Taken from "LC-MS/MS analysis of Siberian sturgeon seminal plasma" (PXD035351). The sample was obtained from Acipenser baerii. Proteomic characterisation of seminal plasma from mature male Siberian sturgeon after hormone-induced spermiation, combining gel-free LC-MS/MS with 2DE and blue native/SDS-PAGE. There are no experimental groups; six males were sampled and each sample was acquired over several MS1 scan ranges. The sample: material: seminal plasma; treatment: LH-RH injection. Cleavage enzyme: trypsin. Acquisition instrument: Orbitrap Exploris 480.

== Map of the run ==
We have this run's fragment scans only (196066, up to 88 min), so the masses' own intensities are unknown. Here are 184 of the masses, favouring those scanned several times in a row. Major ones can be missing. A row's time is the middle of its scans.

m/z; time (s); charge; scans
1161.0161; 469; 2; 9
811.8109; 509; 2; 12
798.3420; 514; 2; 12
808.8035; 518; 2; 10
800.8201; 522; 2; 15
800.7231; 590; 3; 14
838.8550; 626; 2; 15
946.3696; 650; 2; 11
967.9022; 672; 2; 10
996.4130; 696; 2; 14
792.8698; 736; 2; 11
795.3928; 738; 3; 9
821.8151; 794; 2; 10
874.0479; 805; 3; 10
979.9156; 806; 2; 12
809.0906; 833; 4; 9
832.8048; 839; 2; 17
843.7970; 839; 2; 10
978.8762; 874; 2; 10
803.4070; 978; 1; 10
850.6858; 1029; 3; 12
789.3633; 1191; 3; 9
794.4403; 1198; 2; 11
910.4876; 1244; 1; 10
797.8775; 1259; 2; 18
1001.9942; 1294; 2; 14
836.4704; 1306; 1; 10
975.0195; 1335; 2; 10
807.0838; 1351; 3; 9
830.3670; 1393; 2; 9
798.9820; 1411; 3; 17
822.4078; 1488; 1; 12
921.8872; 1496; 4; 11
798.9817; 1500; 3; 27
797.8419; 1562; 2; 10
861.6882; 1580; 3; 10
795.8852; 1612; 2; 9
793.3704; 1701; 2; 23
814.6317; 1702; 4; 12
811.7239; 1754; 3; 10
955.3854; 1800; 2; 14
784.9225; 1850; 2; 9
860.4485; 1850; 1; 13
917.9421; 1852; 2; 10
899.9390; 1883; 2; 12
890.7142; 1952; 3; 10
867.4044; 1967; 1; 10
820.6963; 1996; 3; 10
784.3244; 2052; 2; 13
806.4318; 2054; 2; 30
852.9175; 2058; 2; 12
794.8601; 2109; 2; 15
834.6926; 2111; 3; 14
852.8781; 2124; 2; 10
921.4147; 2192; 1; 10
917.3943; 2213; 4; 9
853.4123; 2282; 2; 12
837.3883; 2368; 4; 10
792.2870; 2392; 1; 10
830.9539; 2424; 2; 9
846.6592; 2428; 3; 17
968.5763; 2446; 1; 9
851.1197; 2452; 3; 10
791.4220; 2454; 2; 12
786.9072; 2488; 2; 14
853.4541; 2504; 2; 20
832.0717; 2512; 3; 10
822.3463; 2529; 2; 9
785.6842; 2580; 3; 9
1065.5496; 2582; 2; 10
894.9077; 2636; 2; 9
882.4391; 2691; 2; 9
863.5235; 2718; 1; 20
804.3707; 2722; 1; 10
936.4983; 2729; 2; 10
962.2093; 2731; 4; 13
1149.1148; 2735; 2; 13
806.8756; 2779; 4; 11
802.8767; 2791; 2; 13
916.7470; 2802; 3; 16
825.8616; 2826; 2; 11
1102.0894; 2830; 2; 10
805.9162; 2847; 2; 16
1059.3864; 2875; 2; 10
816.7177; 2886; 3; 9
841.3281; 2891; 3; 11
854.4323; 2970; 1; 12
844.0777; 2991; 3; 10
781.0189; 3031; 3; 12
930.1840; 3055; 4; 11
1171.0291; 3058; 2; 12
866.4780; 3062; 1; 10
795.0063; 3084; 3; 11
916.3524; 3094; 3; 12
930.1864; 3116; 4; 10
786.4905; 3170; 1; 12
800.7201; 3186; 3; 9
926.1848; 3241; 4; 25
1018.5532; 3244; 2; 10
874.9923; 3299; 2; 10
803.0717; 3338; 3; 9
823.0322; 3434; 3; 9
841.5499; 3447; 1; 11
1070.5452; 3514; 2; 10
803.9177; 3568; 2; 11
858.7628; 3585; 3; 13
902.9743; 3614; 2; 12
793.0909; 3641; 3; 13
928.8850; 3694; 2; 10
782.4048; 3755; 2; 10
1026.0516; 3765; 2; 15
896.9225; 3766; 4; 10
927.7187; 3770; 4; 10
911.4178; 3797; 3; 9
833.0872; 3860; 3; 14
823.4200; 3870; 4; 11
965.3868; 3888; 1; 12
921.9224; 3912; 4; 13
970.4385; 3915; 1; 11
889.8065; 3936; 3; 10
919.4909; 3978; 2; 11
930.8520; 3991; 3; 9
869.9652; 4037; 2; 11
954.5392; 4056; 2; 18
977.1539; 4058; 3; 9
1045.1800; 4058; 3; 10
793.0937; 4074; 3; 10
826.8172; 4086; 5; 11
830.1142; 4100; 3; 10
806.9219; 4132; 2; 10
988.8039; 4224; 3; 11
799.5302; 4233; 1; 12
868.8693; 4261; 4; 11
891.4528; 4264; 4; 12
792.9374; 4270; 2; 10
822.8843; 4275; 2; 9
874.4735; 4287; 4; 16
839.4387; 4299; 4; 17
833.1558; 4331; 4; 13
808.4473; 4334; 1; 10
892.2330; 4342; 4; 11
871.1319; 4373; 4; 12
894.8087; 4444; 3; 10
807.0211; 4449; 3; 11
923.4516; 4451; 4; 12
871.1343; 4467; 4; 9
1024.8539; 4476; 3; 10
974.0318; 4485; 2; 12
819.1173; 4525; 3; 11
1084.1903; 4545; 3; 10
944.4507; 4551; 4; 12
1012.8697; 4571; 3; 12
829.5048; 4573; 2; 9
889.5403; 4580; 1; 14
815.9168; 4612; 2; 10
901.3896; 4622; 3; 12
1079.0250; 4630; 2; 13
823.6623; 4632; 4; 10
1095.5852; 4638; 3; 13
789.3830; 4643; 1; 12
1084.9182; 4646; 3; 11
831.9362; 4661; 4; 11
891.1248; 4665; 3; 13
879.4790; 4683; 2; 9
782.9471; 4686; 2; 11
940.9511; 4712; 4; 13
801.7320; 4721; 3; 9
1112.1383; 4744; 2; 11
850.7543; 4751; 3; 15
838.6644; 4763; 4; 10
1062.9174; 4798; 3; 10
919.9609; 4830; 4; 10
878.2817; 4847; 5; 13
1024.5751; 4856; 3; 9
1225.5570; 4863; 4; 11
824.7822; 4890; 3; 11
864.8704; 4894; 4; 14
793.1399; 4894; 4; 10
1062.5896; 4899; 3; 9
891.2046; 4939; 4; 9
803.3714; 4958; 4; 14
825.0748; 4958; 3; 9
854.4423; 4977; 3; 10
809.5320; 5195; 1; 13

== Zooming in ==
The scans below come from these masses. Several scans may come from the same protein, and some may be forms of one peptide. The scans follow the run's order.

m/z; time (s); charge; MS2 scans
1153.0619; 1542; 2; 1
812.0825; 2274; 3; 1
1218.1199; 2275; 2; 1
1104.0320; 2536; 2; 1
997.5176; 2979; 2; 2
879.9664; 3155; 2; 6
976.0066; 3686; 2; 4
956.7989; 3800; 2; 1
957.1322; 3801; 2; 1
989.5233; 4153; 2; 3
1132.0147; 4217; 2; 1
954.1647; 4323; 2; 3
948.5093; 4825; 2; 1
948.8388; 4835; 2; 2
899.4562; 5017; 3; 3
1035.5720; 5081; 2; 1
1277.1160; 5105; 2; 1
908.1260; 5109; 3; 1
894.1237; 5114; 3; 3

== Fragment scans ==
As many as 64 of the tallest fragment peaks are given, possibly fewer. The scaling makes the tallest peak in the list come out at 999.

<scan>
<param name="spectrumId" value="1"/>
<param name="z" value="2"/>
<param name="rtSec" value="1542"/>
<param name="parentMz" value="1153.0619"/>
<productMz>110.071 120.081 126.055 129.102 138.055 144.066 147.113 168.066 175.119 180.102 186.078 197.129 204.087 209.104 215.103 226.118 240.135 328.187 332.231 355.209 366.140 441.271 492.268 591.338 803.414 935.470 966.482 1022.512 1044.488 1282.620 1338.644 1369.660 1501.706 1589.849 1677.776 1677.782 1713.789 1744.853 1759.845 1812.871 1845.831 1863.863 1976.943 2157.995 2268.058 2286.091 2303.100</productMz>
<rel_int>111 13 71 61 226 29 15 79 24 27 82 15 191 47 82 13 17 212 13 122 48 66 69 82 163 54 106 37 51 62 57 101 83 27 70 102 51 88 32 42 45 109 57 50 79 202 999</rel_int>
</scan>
Annotated peaks: 110.071 (imm. H), 129.102 (y1-H2O), 147.113 (y1), 209.104 (int. HA), 215.103 (b2), 328.187 (b3), 355.209 (y3), 441.271 (b4), 492.268 (y4), 591.338 (y5), 803.414 (y7), 935.470 (b8), 966.482 (y8), 1022.512 (b9), 1282.620 (y11), 1338.644 (b12), 1369.660 (y12), 1501.706 (b13), 1677.776 (y15), 1713.789 (b15), 1812.871 (b16), 1845.831 (y16-H2O), 1863.863 (y16), 1976.943 (y17), 2157.995 (b19)
Candidates:
1. DVIIWGNHSSTQYPDVHHAK isolated at M+1 0.99

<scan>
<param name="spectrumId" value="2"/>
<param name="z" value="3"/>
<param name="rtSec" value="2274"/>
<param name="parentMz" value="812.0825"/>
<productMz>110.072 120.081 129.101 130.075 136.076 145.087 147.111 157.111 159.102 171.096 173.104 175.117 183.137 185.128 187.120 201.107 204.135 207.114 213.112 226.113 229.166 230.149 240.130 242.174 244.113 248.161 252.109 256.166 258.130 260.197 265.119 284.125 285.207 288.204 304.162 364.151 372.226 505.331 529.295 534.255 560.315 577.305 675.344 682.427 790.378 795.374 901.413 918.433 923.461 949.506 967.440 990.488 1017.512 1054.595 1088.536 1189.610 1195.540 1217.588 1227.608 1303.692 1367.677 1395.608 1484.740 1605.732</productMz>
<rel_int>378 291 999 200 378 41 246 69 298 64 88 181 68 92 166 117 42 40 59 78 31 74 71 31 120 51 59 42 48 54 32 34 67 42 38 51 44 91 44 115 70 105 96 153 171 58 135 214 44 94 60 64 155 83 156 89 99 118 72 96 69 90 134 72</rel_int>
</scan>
Annotated peaks: 136.076 (imm. Y), 147.111 (y1), 260.197 (y2), 364.151 (int. AYE), 560.315 (y4), 675.344 (y5), 790.378 (y6), 795.374 (y14-H2O++), 901.413 (y7-NH3), 918.433 (y7), 990.488 (y17++), 1017.512 (y8), 1054.595 (b10), 1088.536 (y9), 1217.588 (y10)
Candidates:
1. VKVQDKEVGAYEAVQDDNWLK 0.99

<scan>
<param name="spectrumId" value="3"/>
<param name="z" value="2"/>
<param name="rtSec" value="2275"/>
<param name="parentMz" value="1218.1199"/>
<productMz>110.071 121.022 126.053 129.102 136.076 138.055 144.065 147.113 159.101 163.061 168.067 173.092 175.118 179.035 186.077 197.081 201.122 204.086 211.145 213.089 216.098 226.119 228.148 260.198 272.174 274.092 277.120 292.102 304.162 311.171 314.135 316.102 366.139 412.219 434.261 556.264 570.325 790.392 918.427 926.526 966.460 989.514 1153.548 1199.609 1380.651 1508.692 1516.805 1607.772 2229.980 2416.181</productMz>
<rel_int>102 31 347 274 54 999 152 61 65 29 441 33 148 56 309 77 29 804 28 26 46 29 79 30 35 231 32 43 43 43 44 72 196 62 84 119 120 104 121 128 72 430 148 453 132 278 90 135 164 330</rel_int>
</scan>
Annotated peaks: 129.102 (y1-H2O), 136.076 (imm. Y), 147.113 (y1), 211.145 (b2-NH3), 260.198 (y2), 570.325 (b5), 918.427 (y7), 926.526 (b8), 1380.651 (y11), 1508.692 (y13), 1516.805 (b14), 1607.772 (y14)
Candidates:
1. VKVQDKEVGAYEAVQDDNWLK isolated at M+1 0.90

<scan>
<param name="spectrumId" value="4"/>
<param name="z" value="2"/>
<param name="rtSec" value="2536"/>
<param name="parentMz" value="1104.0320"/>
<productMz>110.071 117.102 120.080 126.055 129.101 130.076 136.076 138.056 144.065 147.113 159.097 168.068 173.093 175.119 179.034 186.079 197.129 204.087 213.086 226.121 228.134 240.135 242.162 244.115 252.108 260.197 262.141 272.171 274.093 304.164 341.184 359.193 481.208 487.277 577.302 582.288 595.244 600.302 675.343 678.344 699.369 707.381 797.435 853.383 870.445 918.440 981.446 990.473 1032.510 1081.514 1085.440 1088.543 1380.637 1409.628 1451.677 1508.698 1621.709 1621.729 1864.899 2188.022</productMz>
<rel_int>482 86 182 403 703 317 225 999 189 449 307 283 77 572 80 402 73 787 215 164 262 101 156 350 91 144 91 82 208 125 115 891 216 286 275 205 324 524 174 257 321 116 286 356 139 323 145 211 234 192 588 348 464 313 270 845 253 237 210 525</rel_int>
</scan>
Against scan 2, this peptide measures about 227.18 Da lighter. Recurring here: that scan's y1, y2, y5, y7 and y9.
Annotated peaks: 129.101 (y1-H2O), 136.076 (imm. Y), 147.113 (y1), 228.134 (b2), 260.197 (y2), 582.288 (b5-H2O), 600.302 (b5), 675.343 (y5), 699.369 (b6), 918.440 (y7), 981.446 (y17-H2O++), 990.473 (b9), 1088.543 (y9), 1380.637 (y11), 1451.677 (y12), 1508.698 (y13), 1864.899 (y16)
Candidates:
1. VQDKEVGAYEAVQDDNWLK 0.99

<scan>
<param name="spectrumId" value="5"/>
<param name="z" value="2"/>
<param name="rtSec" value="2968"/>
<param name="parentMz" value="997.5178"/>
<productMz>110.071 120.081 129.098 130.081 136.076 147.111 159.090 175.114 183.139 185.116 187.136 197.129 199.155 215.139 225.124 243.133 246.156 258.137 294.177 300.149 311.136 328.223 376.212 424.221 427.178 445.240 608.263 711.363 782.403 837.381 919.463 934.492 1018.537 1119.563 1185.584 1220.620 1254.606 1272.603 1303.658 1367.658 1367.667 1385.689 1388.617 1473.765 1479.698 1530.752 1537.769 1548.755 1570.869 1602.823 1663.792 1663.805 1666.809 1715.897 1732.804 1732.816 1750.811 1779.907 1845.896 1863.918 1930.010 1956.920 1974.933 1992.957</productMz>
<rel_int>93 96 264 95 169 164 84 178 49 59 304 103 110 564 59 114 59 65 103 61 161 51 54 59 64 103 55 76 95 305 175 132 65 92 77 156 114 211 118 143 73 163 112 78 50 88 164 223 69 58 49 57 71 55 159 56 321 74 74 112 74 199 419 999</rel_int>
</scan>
Annotated peaks: 110.071 (imm. H), 136.076 (imm. Y), 147.111 (y1), 197.129 (b2-H2O), 215.139 (b2), 328.223 (b3), 376.212 (y3), 711.363 (y6), 782.403 (y7), 919.463 (y8), 1018.537 (y9), 1119.563 (y10), 1220.620 (y11), 1303.658 (y12-CH4SO), 1367.658 (y12), 1473.765 (y14-CH4SO), 1537.769 (y14), 1666.809 (y15), 1715.897 (y16-CH4SO), 1779.907 (y16)
Candidates:
1. TIIEGLM(+15.99)TTVHAYTATQK 0.99

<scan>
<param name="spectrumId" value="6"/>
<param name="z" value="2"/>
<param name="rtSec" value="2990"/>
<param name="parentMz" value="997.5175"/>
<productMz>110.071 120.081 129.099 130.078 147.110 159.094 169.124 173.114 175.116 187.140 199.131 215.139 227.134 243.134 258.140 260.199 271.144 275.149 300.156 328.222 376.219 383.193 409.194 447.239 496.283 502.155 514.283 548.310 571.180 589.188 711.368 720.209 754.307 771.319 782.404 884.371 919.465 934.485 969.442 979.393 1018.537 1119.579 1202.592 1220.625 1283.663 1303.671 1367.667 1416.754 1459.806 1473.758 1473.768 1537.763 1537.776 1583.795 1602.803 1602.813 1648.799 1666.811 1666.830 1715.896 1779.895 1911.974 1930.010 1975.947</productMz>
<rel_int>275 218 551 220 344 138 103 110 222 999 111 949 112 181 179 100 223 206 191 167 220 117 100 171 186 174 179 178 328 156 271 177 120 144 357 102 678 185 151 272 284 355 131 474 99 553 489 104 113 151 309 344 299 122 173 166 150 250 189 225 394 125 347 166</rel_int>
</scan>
The same precursor as scan 5 and at about the same time. Shared peaks include that scan's y8, y9, y10, y11, y12, y14, y15 and y16.
Annotated peaks: 110.071 (imm. H), 147.110 (y1), 215.139 (b2), 243.134 (int. IE), 300.156 (int. IEG), 328.222 (b3), 376.219 (y3), 496.283 (b5-H2O), 514.283 (b5), 548.310 (y5), 711.368 (y6), 782.404 (y7), 919.465 (y8), 1018.537 (y9), 1119.579 (y10), 1220.625 (y11), 1283.663 (b12), 1303.671 (y12-CH4SO), 1367.667 (y12), 1416.754 (y13-CH4SO), 1473.768 (y14-CH4SO), 1537.763 (y14), 1602.813 (y15-CH4SO), 1648.799 (y15-H2O), 1666.811 (y15), 1715.896 (y16-CH4SO), 1779.895 (y16)
Candidates:
1. TIIEGLM(+15.99)TTVHAYTATQK 0.99

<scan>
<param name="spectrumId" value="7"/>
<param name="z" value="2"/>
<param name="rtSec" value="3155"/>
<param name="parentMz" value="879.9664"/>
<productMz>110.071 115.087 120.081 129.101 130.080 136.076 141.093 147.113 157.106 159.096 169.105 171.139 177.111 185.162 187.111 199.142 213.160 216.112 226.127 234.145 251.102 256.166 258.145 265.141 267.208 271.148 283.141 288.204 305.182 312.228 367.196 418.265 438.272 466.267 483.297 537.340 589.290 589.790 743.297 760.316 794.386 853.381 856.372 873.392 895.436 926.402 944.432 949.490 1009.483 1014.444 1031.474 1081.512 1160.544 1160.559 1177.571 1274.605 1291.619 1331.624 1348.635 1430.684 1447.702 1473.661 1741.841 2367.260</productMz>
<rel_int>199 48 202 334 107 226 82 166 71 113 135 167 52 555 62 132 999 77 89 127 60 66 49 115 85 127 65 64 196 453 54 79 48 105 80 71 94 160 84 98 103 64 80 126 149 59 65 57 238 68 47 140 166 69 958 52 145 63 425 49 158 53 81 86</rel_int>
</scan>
Annotated peaks: 129.101 (y1-H2O), 147.113 (y1), 199.142 (int. VV), 213.160 (b2), 234.145 (y2), 256.166 (int. VVG), 283.141 (int. NPA), 305.182 (y3), 312.228 (b3), 418.265 (y4), 589.290 (y11++), 794.386 (y7), 895.436 (y8), 1009.483 (y9), 1160.544 (y11-NH3), 1177.571 (y11), 1291.619 (y12), 1348.635 (y13), 1430.684 (y14-NH3), 1447.702 (y14)
Candidates:
1. VLVVGNPANTNC(+45.99)LIASK 0.99

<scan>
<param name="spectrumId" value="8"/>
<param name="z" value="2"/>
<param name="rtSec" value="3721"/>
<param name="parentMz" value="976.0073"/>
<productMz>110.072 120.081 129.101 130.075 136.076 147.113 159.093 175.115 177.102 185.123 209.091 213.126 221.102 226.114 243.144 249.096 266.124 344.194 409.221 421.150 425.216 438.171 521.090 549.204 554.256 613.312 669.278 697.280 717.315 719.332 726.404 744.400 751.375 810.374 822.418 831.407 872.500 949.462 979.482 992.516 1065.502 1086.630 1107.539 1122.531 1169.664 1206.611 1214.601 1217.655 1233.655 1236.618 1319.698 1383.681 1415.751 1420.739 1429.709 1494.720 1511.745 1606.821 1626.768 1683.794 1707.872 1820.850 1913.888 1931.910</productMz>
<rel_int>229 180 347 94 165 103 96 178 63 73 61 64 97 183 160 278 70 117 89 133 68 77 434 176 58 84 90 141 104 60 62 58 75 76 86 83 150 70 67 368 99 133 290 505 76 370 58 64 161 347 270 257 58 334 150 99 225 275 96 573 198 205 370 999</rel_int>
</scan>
Annotated peaks: 120.081 (imm. F), 159.093 (imm. W), 226.114 (b2-NH3), 243.144 (b2), 344.194 (b3), 409.221 (y3), 613.312 (b5-H2O), 726.404 (b6-H2O), 744.400 (b6), 751.375 (y6), 822.418 (y7), 992.516 (y9), 1107.539 (y10), 1206.611 (y11), 1319.698 (y12), 1420.739 (y13), 1606.821 (y14), 1707.872 (y15)
Candidates:
1. NKTWTIVDGLAINDFSR isolated at M+1 0.99

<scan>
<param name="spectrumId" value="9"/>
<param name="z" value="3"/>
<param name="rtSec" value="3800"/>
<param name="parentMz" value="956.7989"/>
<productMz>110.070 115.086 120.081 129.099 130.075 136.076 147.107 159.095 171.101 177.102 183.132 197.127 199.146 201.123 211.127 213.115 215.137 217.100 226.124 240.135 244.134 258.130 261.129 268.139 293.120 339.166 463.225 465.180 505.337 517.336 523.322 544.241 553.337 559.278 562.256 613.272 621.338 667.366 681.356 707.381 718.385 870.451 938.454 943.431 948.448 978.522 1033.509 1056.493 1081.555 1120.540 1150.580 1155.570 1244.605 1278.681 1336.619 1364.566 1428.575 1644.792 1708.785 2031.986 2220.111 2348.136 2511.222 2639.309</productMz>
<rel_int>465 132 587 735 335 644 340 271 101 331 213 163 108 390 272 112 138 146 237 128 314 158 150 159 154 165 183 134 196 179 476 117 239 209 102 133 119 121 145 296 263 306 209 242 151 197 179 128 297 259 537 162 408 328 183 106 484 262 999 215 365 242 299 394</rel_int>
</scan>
Annotated peaks: 120.081 (imm. F), 136.076 (imm. Y), 201.123 (a2), 339.166 (b4-H2O), 718.385 (y6), 978.522 (y8), 1150.580 (y10), 1278.681 (y11), 2031.986 (y17-H2O), 2220.111 (y19)
Candidates:
1. EVGAYEAVQDDNWLKGDFISTVQQR 0.60

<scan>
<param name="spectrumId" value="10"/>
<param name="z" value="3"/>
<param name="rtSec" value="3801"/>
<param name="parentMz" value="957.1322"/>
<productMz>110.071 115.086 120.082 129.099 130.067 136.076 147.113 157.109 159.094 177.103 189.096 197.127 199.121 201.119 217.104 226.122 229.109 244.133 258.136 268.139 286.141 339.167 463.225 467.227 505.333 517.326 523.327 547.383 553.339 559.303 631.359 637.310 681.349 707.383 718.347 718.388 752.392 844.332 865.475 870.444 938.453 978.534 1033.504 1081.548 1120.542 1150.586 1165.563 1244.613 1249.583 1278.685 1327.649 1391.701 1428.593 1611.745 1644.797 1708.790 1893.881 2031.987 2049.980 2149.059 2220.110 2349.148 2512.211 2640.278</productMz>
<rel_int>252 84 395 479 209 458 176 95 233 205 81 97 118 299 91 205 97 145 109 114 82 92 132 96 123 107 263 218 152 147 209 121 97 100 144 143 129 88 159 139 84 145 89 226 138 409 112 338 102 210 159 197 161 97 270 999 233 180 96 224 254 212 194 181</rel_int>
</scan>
Annotated peaks: 120.082 (imm. F), 136.076 (imm. Y), 157.109 (y1-H2O), 159.094 (imm. W), 286.141 (b3), 339.167 (b4-H2O), 631.359 (y5), 718.388 (y6), 978.534 (y8), 1150.586 (y10), 1278.685 (y11), 2031.987 (y17-H2O), 2049.980 (y17), 2149.059 (y18), 2220.110 (y19), 2349.148 (y20), 2512.211 (y21), 2640.278 (y23)
Candidates:
1. EVGAYEAVQDDNWLKGDFISTVQQR isolated at M+1 0.98

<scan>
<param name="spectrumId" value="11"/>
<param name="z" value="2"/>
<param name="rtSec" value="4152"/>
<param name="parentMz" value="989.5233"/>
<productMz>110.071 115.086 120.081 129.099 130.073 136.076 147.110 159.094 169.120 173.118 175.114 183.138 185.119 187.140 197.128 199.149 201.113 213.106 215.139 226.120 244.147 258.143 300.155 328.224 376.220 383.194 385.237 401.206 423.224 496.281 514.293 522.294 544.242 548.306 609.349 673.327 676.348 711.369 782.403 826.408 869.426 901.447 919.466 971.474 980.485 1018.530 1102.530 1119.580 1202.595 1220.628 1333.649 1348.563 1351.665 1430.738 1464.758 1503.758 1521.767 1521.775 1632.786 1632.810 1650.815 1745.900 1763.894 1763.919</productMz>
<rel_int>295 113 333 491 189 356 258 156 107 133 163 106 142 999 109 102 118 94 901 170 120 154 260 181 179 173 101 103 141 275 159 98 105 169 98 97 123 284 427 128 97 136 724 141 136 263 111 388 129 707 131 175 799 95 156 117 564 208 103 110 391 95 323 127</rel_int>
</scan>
Against scan 6, the neutral mass is about 15.99 Da lighter. The peaks in common include that scan's y3, y5, y6, y7, y8, y9, y10 and y11. Moved by the same mass: that scan's y12 to 1351.665, y14 to 1521.775, y15 to 1650.815, y16 to 1763.894.
Annotated peaks: 110.071 (imm. H), 136.076 (imm. Y), 197.128 (b2-H2O), 215.139 (b2), 258.143 (y2-NH3), 300.155 (int. IEG), 328.224 (b3), 376.220 (y3), 496.281 (b5-H2O), 514.293 (b5), 548.306 (y5), 711.369 (y6), 782.403 (y7), 901.447 (y8-H2O), 919.466 (y8), 1018.530 (y9), 1119.580 (y10), 1220.628 (y11), 1333.649 (y12-H2O), 1351.665 (y12), 1430.738 (b13), 1464.758 (y13), 1503.758 (y14-H2O), 1521.775 (y14), 1632.810 (y15-H2O), 1650.815 (y15), 1745.900 (y16-H2O), 1763.894 (y16)
Candidates:
1. TIIEGLMTTVHAYTATQK 0.99

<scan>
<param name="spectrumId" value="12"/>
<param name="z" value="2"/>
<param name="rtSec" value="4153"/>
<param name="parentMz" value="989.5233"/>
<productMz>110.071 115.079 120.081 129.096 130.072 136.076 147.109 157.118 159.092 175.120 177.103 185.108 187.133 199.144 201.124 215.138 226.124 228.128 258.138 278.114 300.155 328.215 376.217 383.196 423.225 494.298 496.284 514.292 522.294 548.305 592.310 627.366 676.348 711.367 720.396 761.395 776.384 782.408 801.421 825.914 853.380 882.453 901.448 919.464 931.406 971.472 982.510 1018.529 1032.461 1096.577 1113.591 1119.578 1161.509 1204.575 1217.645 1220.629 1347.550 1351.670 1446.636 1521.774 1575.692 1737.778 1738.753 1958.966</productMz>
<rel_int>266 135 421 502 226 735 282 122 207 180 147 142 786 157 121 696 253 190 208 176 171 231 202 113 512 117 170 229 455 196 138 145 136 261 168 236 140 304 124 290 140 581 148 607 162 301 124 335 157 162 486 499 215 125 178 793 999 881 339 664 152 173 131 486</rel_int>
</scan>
The same precursor as scan 11 and at about the same time. Recurring here: that scan's y6, y7, y8, y9, y10, y11, y12 and y14.
Annotated peaks: 110.071 (imm. H), 136.076 (imm. Y), 201.124 (int. TV), 215.138 (b2), 300.155 (int. IEG), 376.217 (y3), 496.284 (b5-H2O), 514.292 (b5), 548.305 (y5), 627.366 (b6), 676.348 (y12++), 711.367 (y6), 761.395 (y14++), 782.408 (y7), 825.914 (y15++), 882.453 (y16++), 901.448 (y8-H2O), 919.464 (y8), 1018.529 (y9), 1119.578 (y10), 1220.629 (y11), 1351.670 (y12), 1521.774 (y14)
Candidates:
1. TIIEGLMTTVHAYTATQK 0.99

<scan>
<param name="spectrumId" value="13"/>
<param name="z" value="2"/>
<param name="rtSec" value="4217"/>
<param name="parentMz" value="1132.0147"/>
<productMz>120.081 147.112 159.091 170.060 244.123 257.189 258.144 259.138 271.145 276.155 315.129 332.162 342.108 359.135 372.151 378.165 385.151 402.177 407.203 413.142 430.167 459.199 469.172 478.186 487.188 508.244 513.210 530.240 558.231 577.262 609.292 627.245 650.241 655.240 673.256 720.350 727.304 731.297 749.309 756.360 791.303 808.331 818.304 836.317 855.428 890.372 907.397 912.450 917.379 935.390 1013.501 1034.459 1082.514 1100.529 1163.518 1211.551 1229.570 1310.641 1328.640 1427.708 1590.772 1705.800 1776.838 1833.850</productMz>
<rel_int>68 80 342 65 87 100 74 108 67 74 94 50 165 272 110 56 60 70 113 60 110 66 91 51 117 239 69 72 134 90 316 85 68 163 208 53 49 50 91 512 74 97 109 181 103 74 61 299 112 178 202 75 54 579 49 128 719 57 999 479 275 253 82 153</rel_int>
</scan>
Annotated peaks: 120.081 (imm. F), 147.112 (y1), 159.091 (imm. W), 258.144 (y2-H2O), 276.155 (y2), 315.129 (int. DAGA), 359.135 (b3), 378.165 (int. DYV), 508.244 (y4), 530.240 (a6), 558.231 (b6), 609.292 (y5), 673.256 (b7), 756.360 (y6), 808.331 (a8), 818.304 (b8-H2O), 836.317 (b8), 855.428 (y7), 907.397 (a9), 912.450 (y8), 917.379 (b9-H2O), 935.390 (b9), 1013.501 (y9), 1034.459 (b10), 1082.514 (y10-H2O), 1100.529 (y10), 1211.551 (y11-H2O), 1229.570 (y11), 1310.641 (y12-H2O), 1328.640 (y12), 1427.708 (y13), 1590.772 (y14), 1705.800 (y15), 1776.838 (y16), 1833.850 (y17)
Candidates:
1. WGDAGADYVVESTGVFTTMEK 0.99

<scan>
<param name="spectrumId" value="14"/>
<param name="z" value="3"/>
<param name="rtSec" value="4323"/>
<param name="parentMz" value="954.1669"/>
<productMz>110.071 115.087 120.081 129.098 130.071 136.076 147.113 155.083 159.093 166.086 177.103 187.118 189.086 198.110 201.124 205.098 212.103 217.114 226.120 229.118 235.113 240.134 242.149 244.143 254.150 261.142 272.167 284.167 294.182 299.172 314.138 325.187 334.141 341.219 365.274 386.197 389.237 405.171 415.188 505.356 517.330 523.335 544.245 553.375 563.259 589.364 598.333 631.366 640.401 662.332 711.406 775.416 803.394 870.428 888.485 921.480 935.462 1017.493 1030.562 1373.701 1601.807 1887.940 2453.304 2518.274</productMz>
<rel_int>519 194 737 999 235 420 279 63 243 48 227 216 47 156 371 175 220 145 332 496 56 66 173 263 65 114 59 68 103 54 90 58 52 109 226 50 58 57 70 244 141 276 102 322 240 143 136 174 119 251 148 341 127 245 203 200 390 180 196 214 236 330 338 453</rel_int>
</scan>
Annotated peaks: 120.081 (imm. F), 201.124 (a2), 229.118 (b2), 272.167 (y2), 563.259 (y5), 598.333 (y6-CH4SO), 662.332 (y6), 775.416 (y7), 888.485 (y8), 1030.562 (y10), 1373.701 (y13), 1601.807 (b14), 2518.274 (y23)
Candidates:
1. EVIPTDKEEVAFKDLDAAILVGSM(+15.99)PR isolated at M+1 0.90

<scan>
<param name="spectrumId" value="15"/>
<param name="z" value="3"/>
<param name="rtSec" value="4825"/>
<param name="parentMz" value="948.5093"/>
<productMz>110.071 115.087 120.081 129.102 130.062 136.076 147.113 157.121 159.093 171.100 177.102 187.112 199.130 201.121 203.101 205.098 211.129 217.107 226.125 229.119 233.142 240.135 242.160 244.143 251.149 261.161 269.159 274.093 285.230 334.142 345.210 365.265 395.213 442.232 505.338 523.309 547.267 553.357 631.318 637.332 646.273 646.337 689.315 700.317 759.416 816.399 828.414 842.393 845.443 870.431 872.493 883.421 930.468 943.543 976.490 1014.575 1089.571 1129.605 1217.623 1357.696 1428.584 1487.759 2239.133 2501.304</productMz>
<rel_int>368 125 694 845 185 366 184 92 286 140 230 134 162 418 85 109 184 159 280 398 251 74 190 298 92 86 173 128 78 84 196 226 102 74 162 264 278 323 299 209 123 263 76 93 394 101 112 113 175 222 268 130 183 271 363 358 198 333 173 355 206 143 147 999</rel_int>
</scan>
Annotated peaks: 120.081 (imm. F), 201.121 (a2), 229.119 (b2), 442.232 (int. PTDK), 547.267 (y5), 646.337 (y6), 700.317 (int. PTDKEE), 759.416 (y7), 872.493 (y8), 943.543 (y9), 1014.575 (y10), 1129.605 (y11), 1357.696 (y13)
Candidates:
1. EVIPTDKEEVAFKDLDAAILVGSMPR 0.90

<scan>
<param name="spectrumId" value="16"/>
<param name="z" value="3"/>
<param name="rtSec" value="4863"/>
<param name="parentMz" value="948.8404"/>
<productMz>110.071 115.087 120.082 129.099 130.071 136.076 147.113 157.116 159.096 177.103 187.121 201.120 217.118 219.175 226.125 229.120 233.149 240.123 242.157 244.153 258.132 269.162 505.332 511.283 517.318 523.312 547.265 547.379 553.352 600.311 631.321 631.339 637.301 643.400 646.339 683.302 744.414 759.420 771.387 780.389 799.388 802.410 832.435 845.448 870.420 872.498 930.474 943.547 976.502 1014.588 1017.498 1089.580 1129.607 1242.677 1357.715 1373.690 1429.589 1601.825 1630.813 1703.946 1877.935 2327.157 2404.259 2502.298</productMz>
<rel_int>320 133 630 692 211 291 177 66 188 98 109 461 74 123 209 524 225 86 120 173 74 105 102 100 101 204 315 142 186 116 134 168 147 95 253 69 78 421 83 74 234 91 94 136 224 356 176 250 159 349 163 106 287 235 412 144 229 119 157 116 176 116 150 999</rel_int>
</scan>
Annotated peaks: 120.082 (imm. F), 201.120 (a2), 229.120 (b2), 547.265 (y5), 646.339 (y6), 759.420 (y7), 872.498 (y8), 943.547 (y9), 1014.588 (y10), 1129.607 (y11), 1242.677 (y12), 1357.715 (y13), 1601.825 (b14), 1703.946 (y16), 2502.298 (y23)
Candidates:
1. EVIPTDKEEVAFKDLDAAILVGSMPR isolated at M+1 0.90

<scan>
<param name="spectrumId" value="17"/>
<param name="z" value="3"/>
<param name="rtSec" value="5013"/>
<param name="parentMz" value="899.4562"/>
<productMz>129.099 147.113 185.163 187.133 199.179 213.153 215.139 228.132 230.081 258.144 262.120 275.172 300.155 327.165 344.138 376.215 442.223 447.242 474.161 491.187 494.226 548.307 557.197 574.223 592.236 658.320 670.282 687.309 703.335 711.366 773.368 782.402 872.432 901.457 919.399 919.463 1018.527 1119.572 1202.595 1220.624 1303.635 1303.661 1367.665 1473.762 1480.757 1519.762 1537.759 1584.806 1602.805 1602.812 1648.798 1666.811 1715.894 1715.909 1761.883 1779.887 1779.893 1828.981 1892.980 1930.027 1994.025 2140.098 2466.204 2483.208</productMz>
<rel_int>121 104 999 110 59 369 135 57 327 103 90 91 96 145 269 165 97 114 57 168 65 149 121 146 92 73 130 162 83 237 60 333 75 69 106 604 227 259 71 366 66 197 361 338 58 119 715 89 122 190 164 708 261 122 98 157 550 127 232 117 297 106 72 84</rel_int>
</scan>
Relative to scan 5, the neutral mass is about 702.33 Da heavier. Recurring here: scan 5's y8, y9, y10, y11, y12, y14, y15 and y16.
Annotated peaks: 147.113 (y1), 185.163 (a2), 215.139 (int. TI), 228.132 (int. IN), 258.144 (y2-NH3), 262.120 (int. NF), 275.172 (y2), 300.155 (int. IEG), 376.215 (y3), 442.223 (b4), 491.187 (int. NDNF), 548.307 (y5), 703.335 (b6), 711.366 (y6), 782.402 (y7), 901.457 (y8-H2O), 919.463 (y8), 1018.527 (y9), 1119.572 (y10), 1202.595 (y11-H2O), 1220.624 (y11), 1303.661 (y12-CH4SO), 1367.665 (y12), 1473.762 (y14-CH4SO), 1480.757 (y13), 1519.762 (y14-H2O), 1537.759 (y14), 1602.812 (y15-CH4SO), 1648.798 (y15-H2O), 1666.811 (y15), 1715.894 (y16-CH4SO), 1761.883 (y16-H2O), 1779.893 (y16), 1828.981 (y17-CH4SO), 1892.980 (y17), 1930.027 (y18-CH4SO), 1994.025 (y18), 2466.204 (y22-H2O)
Candidates:
1. VINDNFTIIEGLM(+15.99)TTVHAYTATQK 0.99

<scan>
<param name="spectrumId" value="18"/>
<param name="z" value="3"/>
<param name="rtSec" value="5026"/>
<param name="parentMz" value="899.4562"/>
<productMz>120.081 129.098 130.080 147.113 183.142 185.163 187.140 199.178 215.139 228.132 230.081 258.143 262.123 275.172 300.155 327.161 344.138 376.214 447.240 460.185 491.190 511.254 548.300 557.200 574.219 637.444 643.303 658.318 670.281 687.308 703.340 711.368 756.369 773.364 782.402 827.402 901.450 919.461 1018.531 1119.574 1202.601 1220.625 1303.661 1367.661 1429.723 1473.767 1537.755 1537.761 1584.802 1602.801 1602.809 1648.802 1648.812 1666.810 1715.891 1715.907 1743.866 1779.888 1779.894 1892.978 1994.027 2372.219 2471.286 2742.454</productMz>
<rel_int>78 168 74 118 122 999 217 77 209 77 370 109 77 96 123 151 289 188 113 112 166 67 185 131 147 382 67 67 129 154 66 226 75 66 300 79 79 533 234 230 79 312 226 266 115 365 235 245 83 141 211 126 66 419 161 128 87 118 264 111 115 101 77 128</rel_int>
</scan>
The same precursor as scan 17 and at about the same time. Recurring here: scan 17's y10, y11, y12, y14, y15, y16, y17 and y18.
Annotated peaks: 120.081 (imm. F), 147.113 (y1), 185.163 (a2), 215.139 (int. TI), 228.132 (int. IN), 258.143 (y2-NH3), 275.172 (y2), 300.155 (int. IEG), 491.190 (int. NDNF), 548.300 (y5), 703.340 (b6), 711.368 (y6), 782.402 (y7), 901.450 (y8-H2O), 919.461 (y8), 1018.531 (y9), 1119.574 (y10), 1220.625 (y11), 1303.661 (y12-CH4SO), 1367.661 (y12), 1473.767 (y14-CH4SO), 1537.761 (y14), 1602.809 (y15-CH4SO), 1648.802 (y15-H2O), 1666.810 (y15), 1715.891 (y16-CH4SO), 1779.894 (y16), 1892.978 (y17), 1994.027 (y18)
Candidates:
1. VINDNFTIIEGLM(+15.99)TTVHAYTATQK 0.99

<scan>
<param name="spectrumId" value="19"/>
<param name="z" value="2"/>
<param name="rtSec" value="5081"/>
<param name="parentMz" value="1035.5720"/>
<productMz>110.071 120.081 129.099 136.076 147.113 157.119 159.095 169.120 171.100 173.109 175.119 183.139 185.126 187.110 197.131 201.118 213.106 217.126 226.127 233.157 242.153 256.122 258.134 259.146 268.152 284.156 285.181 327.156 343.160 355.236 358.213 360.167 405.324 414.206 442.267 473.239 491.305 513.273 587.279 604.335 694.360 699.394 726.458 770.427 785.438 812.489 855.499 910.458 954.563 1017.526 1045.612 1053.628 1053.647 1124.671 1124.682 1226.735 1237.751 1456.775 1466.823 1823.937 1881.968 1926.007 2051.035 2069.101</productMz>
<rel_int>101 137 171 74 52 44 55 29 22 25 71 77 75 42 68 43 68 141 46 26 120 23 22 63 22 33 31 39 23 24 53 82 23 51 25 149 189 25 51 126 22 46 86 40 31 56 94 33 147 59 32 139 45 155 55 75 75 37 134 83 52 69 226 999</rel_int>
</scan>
Annotated peaks: 120.081 (imm. F), 242.153 (b3), 343.160 (int. IND), 355.236 (b4), 358.213 (int. PFI), 442.267 (b5), 473.239 (int. DPFI), 604.335 (y5), 726.458 (b8), 855.499 (b9), 954.563 (b10), 1017.526 (y9), 1053.628 (b11), 1124.671 (b12), 1237.751 (b13), 1466.823 (b15)
Candidates:
1. AAVLSGKVEVVAINDPFIDL 0.99

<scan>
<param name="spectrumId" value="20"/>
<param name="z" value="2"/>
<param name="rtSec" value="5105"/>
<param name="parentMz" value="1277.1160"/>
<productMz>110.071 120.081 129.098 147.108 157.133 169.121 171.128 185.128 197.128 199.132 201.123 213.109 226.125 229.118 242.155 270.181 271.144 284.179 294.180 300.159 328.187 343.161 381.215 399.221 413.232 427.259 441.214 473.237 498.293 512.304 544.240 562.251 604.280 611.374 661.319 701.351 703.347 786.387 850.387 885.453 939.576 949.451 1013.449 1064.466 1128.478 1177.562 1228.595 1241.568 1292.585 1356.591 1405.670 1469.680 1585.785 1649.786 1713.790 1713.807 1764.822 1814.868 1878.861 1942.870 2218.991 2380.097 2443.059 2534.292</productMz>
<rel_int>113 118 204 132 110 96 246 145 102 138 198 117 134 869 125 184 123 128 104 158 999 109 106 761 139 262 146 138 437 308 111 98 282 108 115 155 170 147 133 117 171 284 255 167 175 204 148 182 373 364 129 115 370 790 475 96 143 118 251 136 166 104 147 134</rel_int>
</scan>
Annotated peaks: 120.081 (imm. F), 201.123 (a2), 229.118 (b2), 270.181 (int. VVA), 294.180 (y2), 328.187 (b3), 343.161 (int. IND), 399.221 (int. EVVA), 427.259 (b4), 441.214 (y3), 473.237 (int. DPFI), 498.293 (b5), 604.280 (y4), 611.374 (b6), 701.351 (int. PFIDLD), 703.347 (y5), 786.387 (y6-CH4SO), 850.387 (y6), 949.451 (y7-CH4SO), 1013.449 (y7), 1128.478 (y8), 1177.562 (y9-CH4SO), 1241.568 (y9), 1292.585 (y10-CH4SO), 1356.591 (y10), 1405.670 (y11-CH4SO), 1469.680 (y11), 1649.786 (y13-CH4SO), 1713.790 (y13), 1764.822 (y14-CH4SO), 1878.861 (y15-CH4SO), 1942.870 (y15)
Candidates:
1. VEVVAINDPFIDLDYM(+15.99)VYM(+15.99)FK 0.99

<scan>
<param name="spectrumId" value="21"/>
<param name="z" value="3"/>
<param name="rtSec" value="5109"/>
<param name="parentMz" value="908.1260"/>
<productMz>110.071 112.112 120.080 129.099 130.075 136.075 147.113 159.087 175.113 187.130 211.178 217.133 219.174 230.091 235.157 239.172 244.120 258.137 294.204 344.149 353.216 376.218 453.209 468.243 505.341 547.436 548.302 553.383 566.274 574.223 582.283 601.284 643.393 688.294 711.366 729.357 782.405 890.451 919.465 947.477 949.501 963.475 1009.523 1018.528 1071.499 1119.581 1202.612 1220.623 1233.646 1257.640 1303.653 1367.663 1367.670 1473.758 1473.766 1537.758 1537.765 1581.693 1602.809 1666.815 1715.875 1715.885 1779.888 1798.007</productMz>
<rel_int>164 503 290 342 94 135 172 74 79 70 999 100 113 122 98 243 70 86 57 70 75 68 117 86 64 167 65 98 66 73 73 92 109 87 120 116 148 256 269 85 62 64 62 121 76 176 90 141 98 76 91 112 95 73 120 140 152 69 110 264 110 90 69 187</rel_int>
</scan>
Against scan 17, the neutral mass is about 26.01 Da heavier. Shared peaks include scan 17's y8, y9, y10, y11, y12, y14, y15 and y16. Moved by the same mass: that scan's b4 to 468.243, b6 to 729.357.
Annotated peaks: 110.071 (imm. H), 120.080 (imm. F), 136.075 (imm. Y), 147.113 (y1), 211.178 (a2), 239.172 (b2), 353.216 (b3), 376.218 (y3), 468.243 (b4), 548.302 (y5), 582.283 (b5), 711.366 (y6), 729.357 (b6), 782.405 (y7), 890.451 (y16++), 919.465 (y8), 1018.528 (y9), 1119.581 (y10), 1202.612 (y11-H2O), 1220.623 (y11), 1367.663 (y12), 1473.766 (y14-CH4SO), 1537.765 (y14), 1602.809 (y15-CH4SO), 1666.815 (y15), 1715.885 (y16-CH4SO), 1779.888 (y16)
Candidates:
1. (+26.02)-VINDNFTIIEGLM(+15.99)TTVHAYTATQK 0.90

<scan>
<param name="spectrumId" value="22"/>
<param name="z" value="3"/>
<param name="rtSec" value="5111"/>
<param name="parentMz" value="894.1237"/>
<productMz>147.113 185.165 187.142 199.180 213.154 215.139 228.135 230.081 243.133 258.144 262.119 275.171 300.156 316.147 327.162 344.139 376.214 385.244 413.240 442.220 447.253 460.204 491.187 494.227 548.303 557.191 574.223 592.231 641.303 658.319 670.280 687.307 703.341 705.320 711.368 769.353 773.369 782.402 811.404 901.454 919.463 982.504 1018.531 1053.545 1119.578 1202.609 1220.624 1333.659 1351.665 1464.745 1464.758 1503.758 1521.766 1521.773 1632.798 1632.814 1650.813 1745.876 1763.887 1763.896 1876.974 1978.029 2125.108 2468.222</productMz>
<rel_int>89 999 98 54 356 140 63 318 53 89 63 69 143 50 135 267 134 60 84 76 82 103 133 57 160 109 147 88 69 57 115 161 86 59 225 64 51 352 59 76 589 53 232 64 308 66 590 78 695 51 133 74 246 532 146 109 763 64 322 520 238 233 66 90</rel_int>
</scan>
Compared with scan 17, this peptide measures about 16.00 Da lighter. The peaks in common include scan 17's y2, y5, y6, y7, y8, y9, y10 and y11. Shifted by that mass: scan 17's y12 to 1351.665, y13 to 1464.745, y14 to 1521.773, y15 to 1650.813, y16 to 1763.896.
Annotated peaks: 147.113 (y1), 185.165 (a2), 187.142 (int. TI-CO), 215.139 (int. TI), 228.135 (int. IN), 243.133 (int. IE), 258.144 (y2-NH3), 262.119 (int. NF), 275.171 (y2), 300.156 (int. IEG), 413.240 (int. IIEG), 447.253 (y4), 491.187 (int. NDNF), 548.303 (y5), 703.341 (b6), 711.368 (y6), 782.402 (y7), 901.454 (y8-H2O), 919.463 (y8), 1018.531 (y9), 1119.578 (y10), 1202.609 (y11-H2O), 1220.624 (y11), 1333.659 (y12-H2O), 1351.665 (y12), 1464.745 (y13), 1503.758 (y14-H2O), 1521.773 (y14), 1632.798 (y15-H2O), 1650.813 (y15), 1745.876 (y16-H2O), 1763.896 (y16), 1876.974 (y17), 1978.029 (y18), 2125.108 (y19), 2468.222 (y22)
Candidates:
1. VINDNFTIIEGLMTTVHAYTATQK 0.99

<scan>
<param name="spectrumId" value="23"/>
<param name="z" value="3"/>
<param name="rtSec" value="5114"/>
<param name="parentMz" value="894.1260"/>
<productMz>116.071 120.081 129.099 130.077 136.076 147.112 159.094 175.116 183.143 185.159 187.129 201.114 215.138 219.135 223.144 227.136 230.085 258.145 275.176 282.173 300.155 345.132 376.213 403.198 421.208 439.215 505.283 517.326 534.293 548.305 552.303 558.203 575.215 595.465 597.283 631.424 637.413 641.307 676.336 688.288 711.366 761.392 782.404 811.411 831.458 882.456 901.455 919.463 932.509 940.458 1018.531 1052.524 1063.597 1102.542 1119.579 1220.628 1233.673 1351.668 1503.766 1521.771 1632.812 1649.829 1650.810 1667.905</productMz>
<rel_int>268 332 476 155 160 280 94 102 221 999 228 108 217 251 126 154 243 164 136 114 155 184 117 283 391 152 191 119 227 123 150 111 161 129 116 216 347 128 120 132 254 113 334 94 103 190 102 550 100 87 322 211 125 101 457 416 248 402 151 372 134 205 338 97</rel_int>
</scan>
The same precursor as scan 22 and at about the same time. Shared peaks include that scan's y7, y8, y9, y10, y11, y12, y14 and y15.
Annotated peaks: 120.081 (imm. F), 136.076 (imm. Y), 147.112 (y1), 215.138 (int. TI), 258.145 (y2-NH3), 300.155 (int. IEG), 403.198 (int. GLMT), 548.305 (y5), 676.336 (y12++), 711.366 (y6), 761.392 (y14++), 782.404 (y7), 882.456 (y16++), 901.455 (y8-H2O), 919.463 (y8), 1018.531 (y9), 1119.579 (y10), 1220.628 (y11), 1351.668 (y12), 1503.766 (y14-H2O), 1521.771 (y14), 1632.812 (y15-H2O), 1650.810 (y15)
Candidates:
1. VINDNFTIIEGLMTTVHAYTATQK 0.99

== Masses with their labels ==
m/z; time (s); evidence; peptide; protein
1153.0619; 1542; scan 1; DVIIWGNHSSTQYPDVHHAK isolated at M+1; Malate dehydrogenase (A0A444U1B1)
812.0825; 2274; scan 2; VKVQDKEVGAYEAVQDDNWLK; Malate dehydrogenase (A0A444U1B1)
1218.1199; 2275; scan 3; VKVQDKEVGAYEAVQDDNWLK isolated at M+1; Malate dehydrogenase (A0A444U1B1)
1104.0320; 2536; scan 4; VQDKEVGAYEAVQDDNWLK; Malate dehydrogenase (A0A444U1B1)
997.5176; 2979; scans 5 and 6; TIIEGLM(+15.99)TTVHAYTATQK; a variant or close relative of Glyceraldehyde-3-phosphate dehydrogenase (A0A444UNJ5)
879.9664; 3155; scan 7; VLVVGNPANTNC(+45.99)LIASK; Malate dehydrogenase (A0A444U1B1)
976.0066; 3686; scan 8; NKTWTIVDGLAINDFSR isolated at M+1; a variant or close relative of Malate dehydrogenase (A0A444U1B1)
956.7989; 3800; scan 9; EVGAYEAVQDDNWLKGDFISTVQQR (uncertain); Malate dehydrogenase (A0A444U1B1), if the peptide is right
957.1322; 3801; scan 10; EVGAYEAVQDDNWLKGDFISTVQQR isolated at M+1; Malate dehydrogenase (A0A444U1B1)
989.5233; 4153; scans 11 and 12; TIIEGLMTTVHAYTATQK; a variant or close relative of Glyceraldehyde-3-phosphate dehydrogenase (A0A444UNJ5)
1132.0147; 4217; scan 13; WGDAGADYVVESTGVFTTMEK; Glyceraldehyde-3-phosphate dehydrogenase (A0A444UNJ5)
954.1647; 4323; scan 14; EVIPTDKEEVAFKDLDAAILVGSM(+15.99)PR isolated at M+1; Malate dehydrogenase (A0A444U1B1)
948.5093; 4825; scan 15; EVIPTDKEEVAFKDLDAAILVGSMPR; Malate dehydrogenase (A0A444U1B1)
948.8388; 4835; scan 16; EVIPTDKEEVAFKDLDAAILVGSMPR isolated at M+1; Malate dehydrogenase (A0A444U1B1)
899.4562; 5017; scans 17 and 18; VINDNFTIIEGLM(+15.99)TTVHAYTATQK; a variant or close relative of Glyceraldehyde-3-phosphate dehydrogenase (A0A444UNJ5)
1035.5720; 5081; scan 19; AAVLSGKVEVVAINDPFIDL; Glyceraldehyde-3-phosphate dehydrogenase (A0A444UNJ5)
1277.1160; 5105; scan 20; VEVVAINDPFIDLDYM(+15.99)VYM(+15.99)FK; Glyceraldehyde-3-phosphate dehydrogenase (A0A444UNJ5)
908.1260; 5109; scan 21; (+26.02)-VINDNFTIIEGLM(+15.99)TTVHAYTATQK; a variant or close relative of Glyceraldehyde-3-phosphate dehydrogenase (A0A444UNJ5)
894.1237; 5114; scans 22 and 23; VINDNFTIIEGLMTTVHAYTATQK; a variant or close relative of Glyceraldehyde-3-phosphate dehydrogenase (A0A444UNJ5)

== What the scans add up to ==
- Scans 1, 2, 3, 4, 7, 8, 10, 14, 15 and 16: 7 peptides of Malate dehydrogenase (EOD39_2447, A0A444U1B1, Acipenser ruthenus) or of its close relatives. Scan 9 may belong here too.
- Scans 5, 6, 11, 12, 13, 17, 18, 19, 20, 21, 22 and 23: 5 peptides of Glyceraldehyde-3-phosphate dehydrogenase (EOD39_11521, A0A444UNJ5, Acipenser ruthenus) or of its close relatives.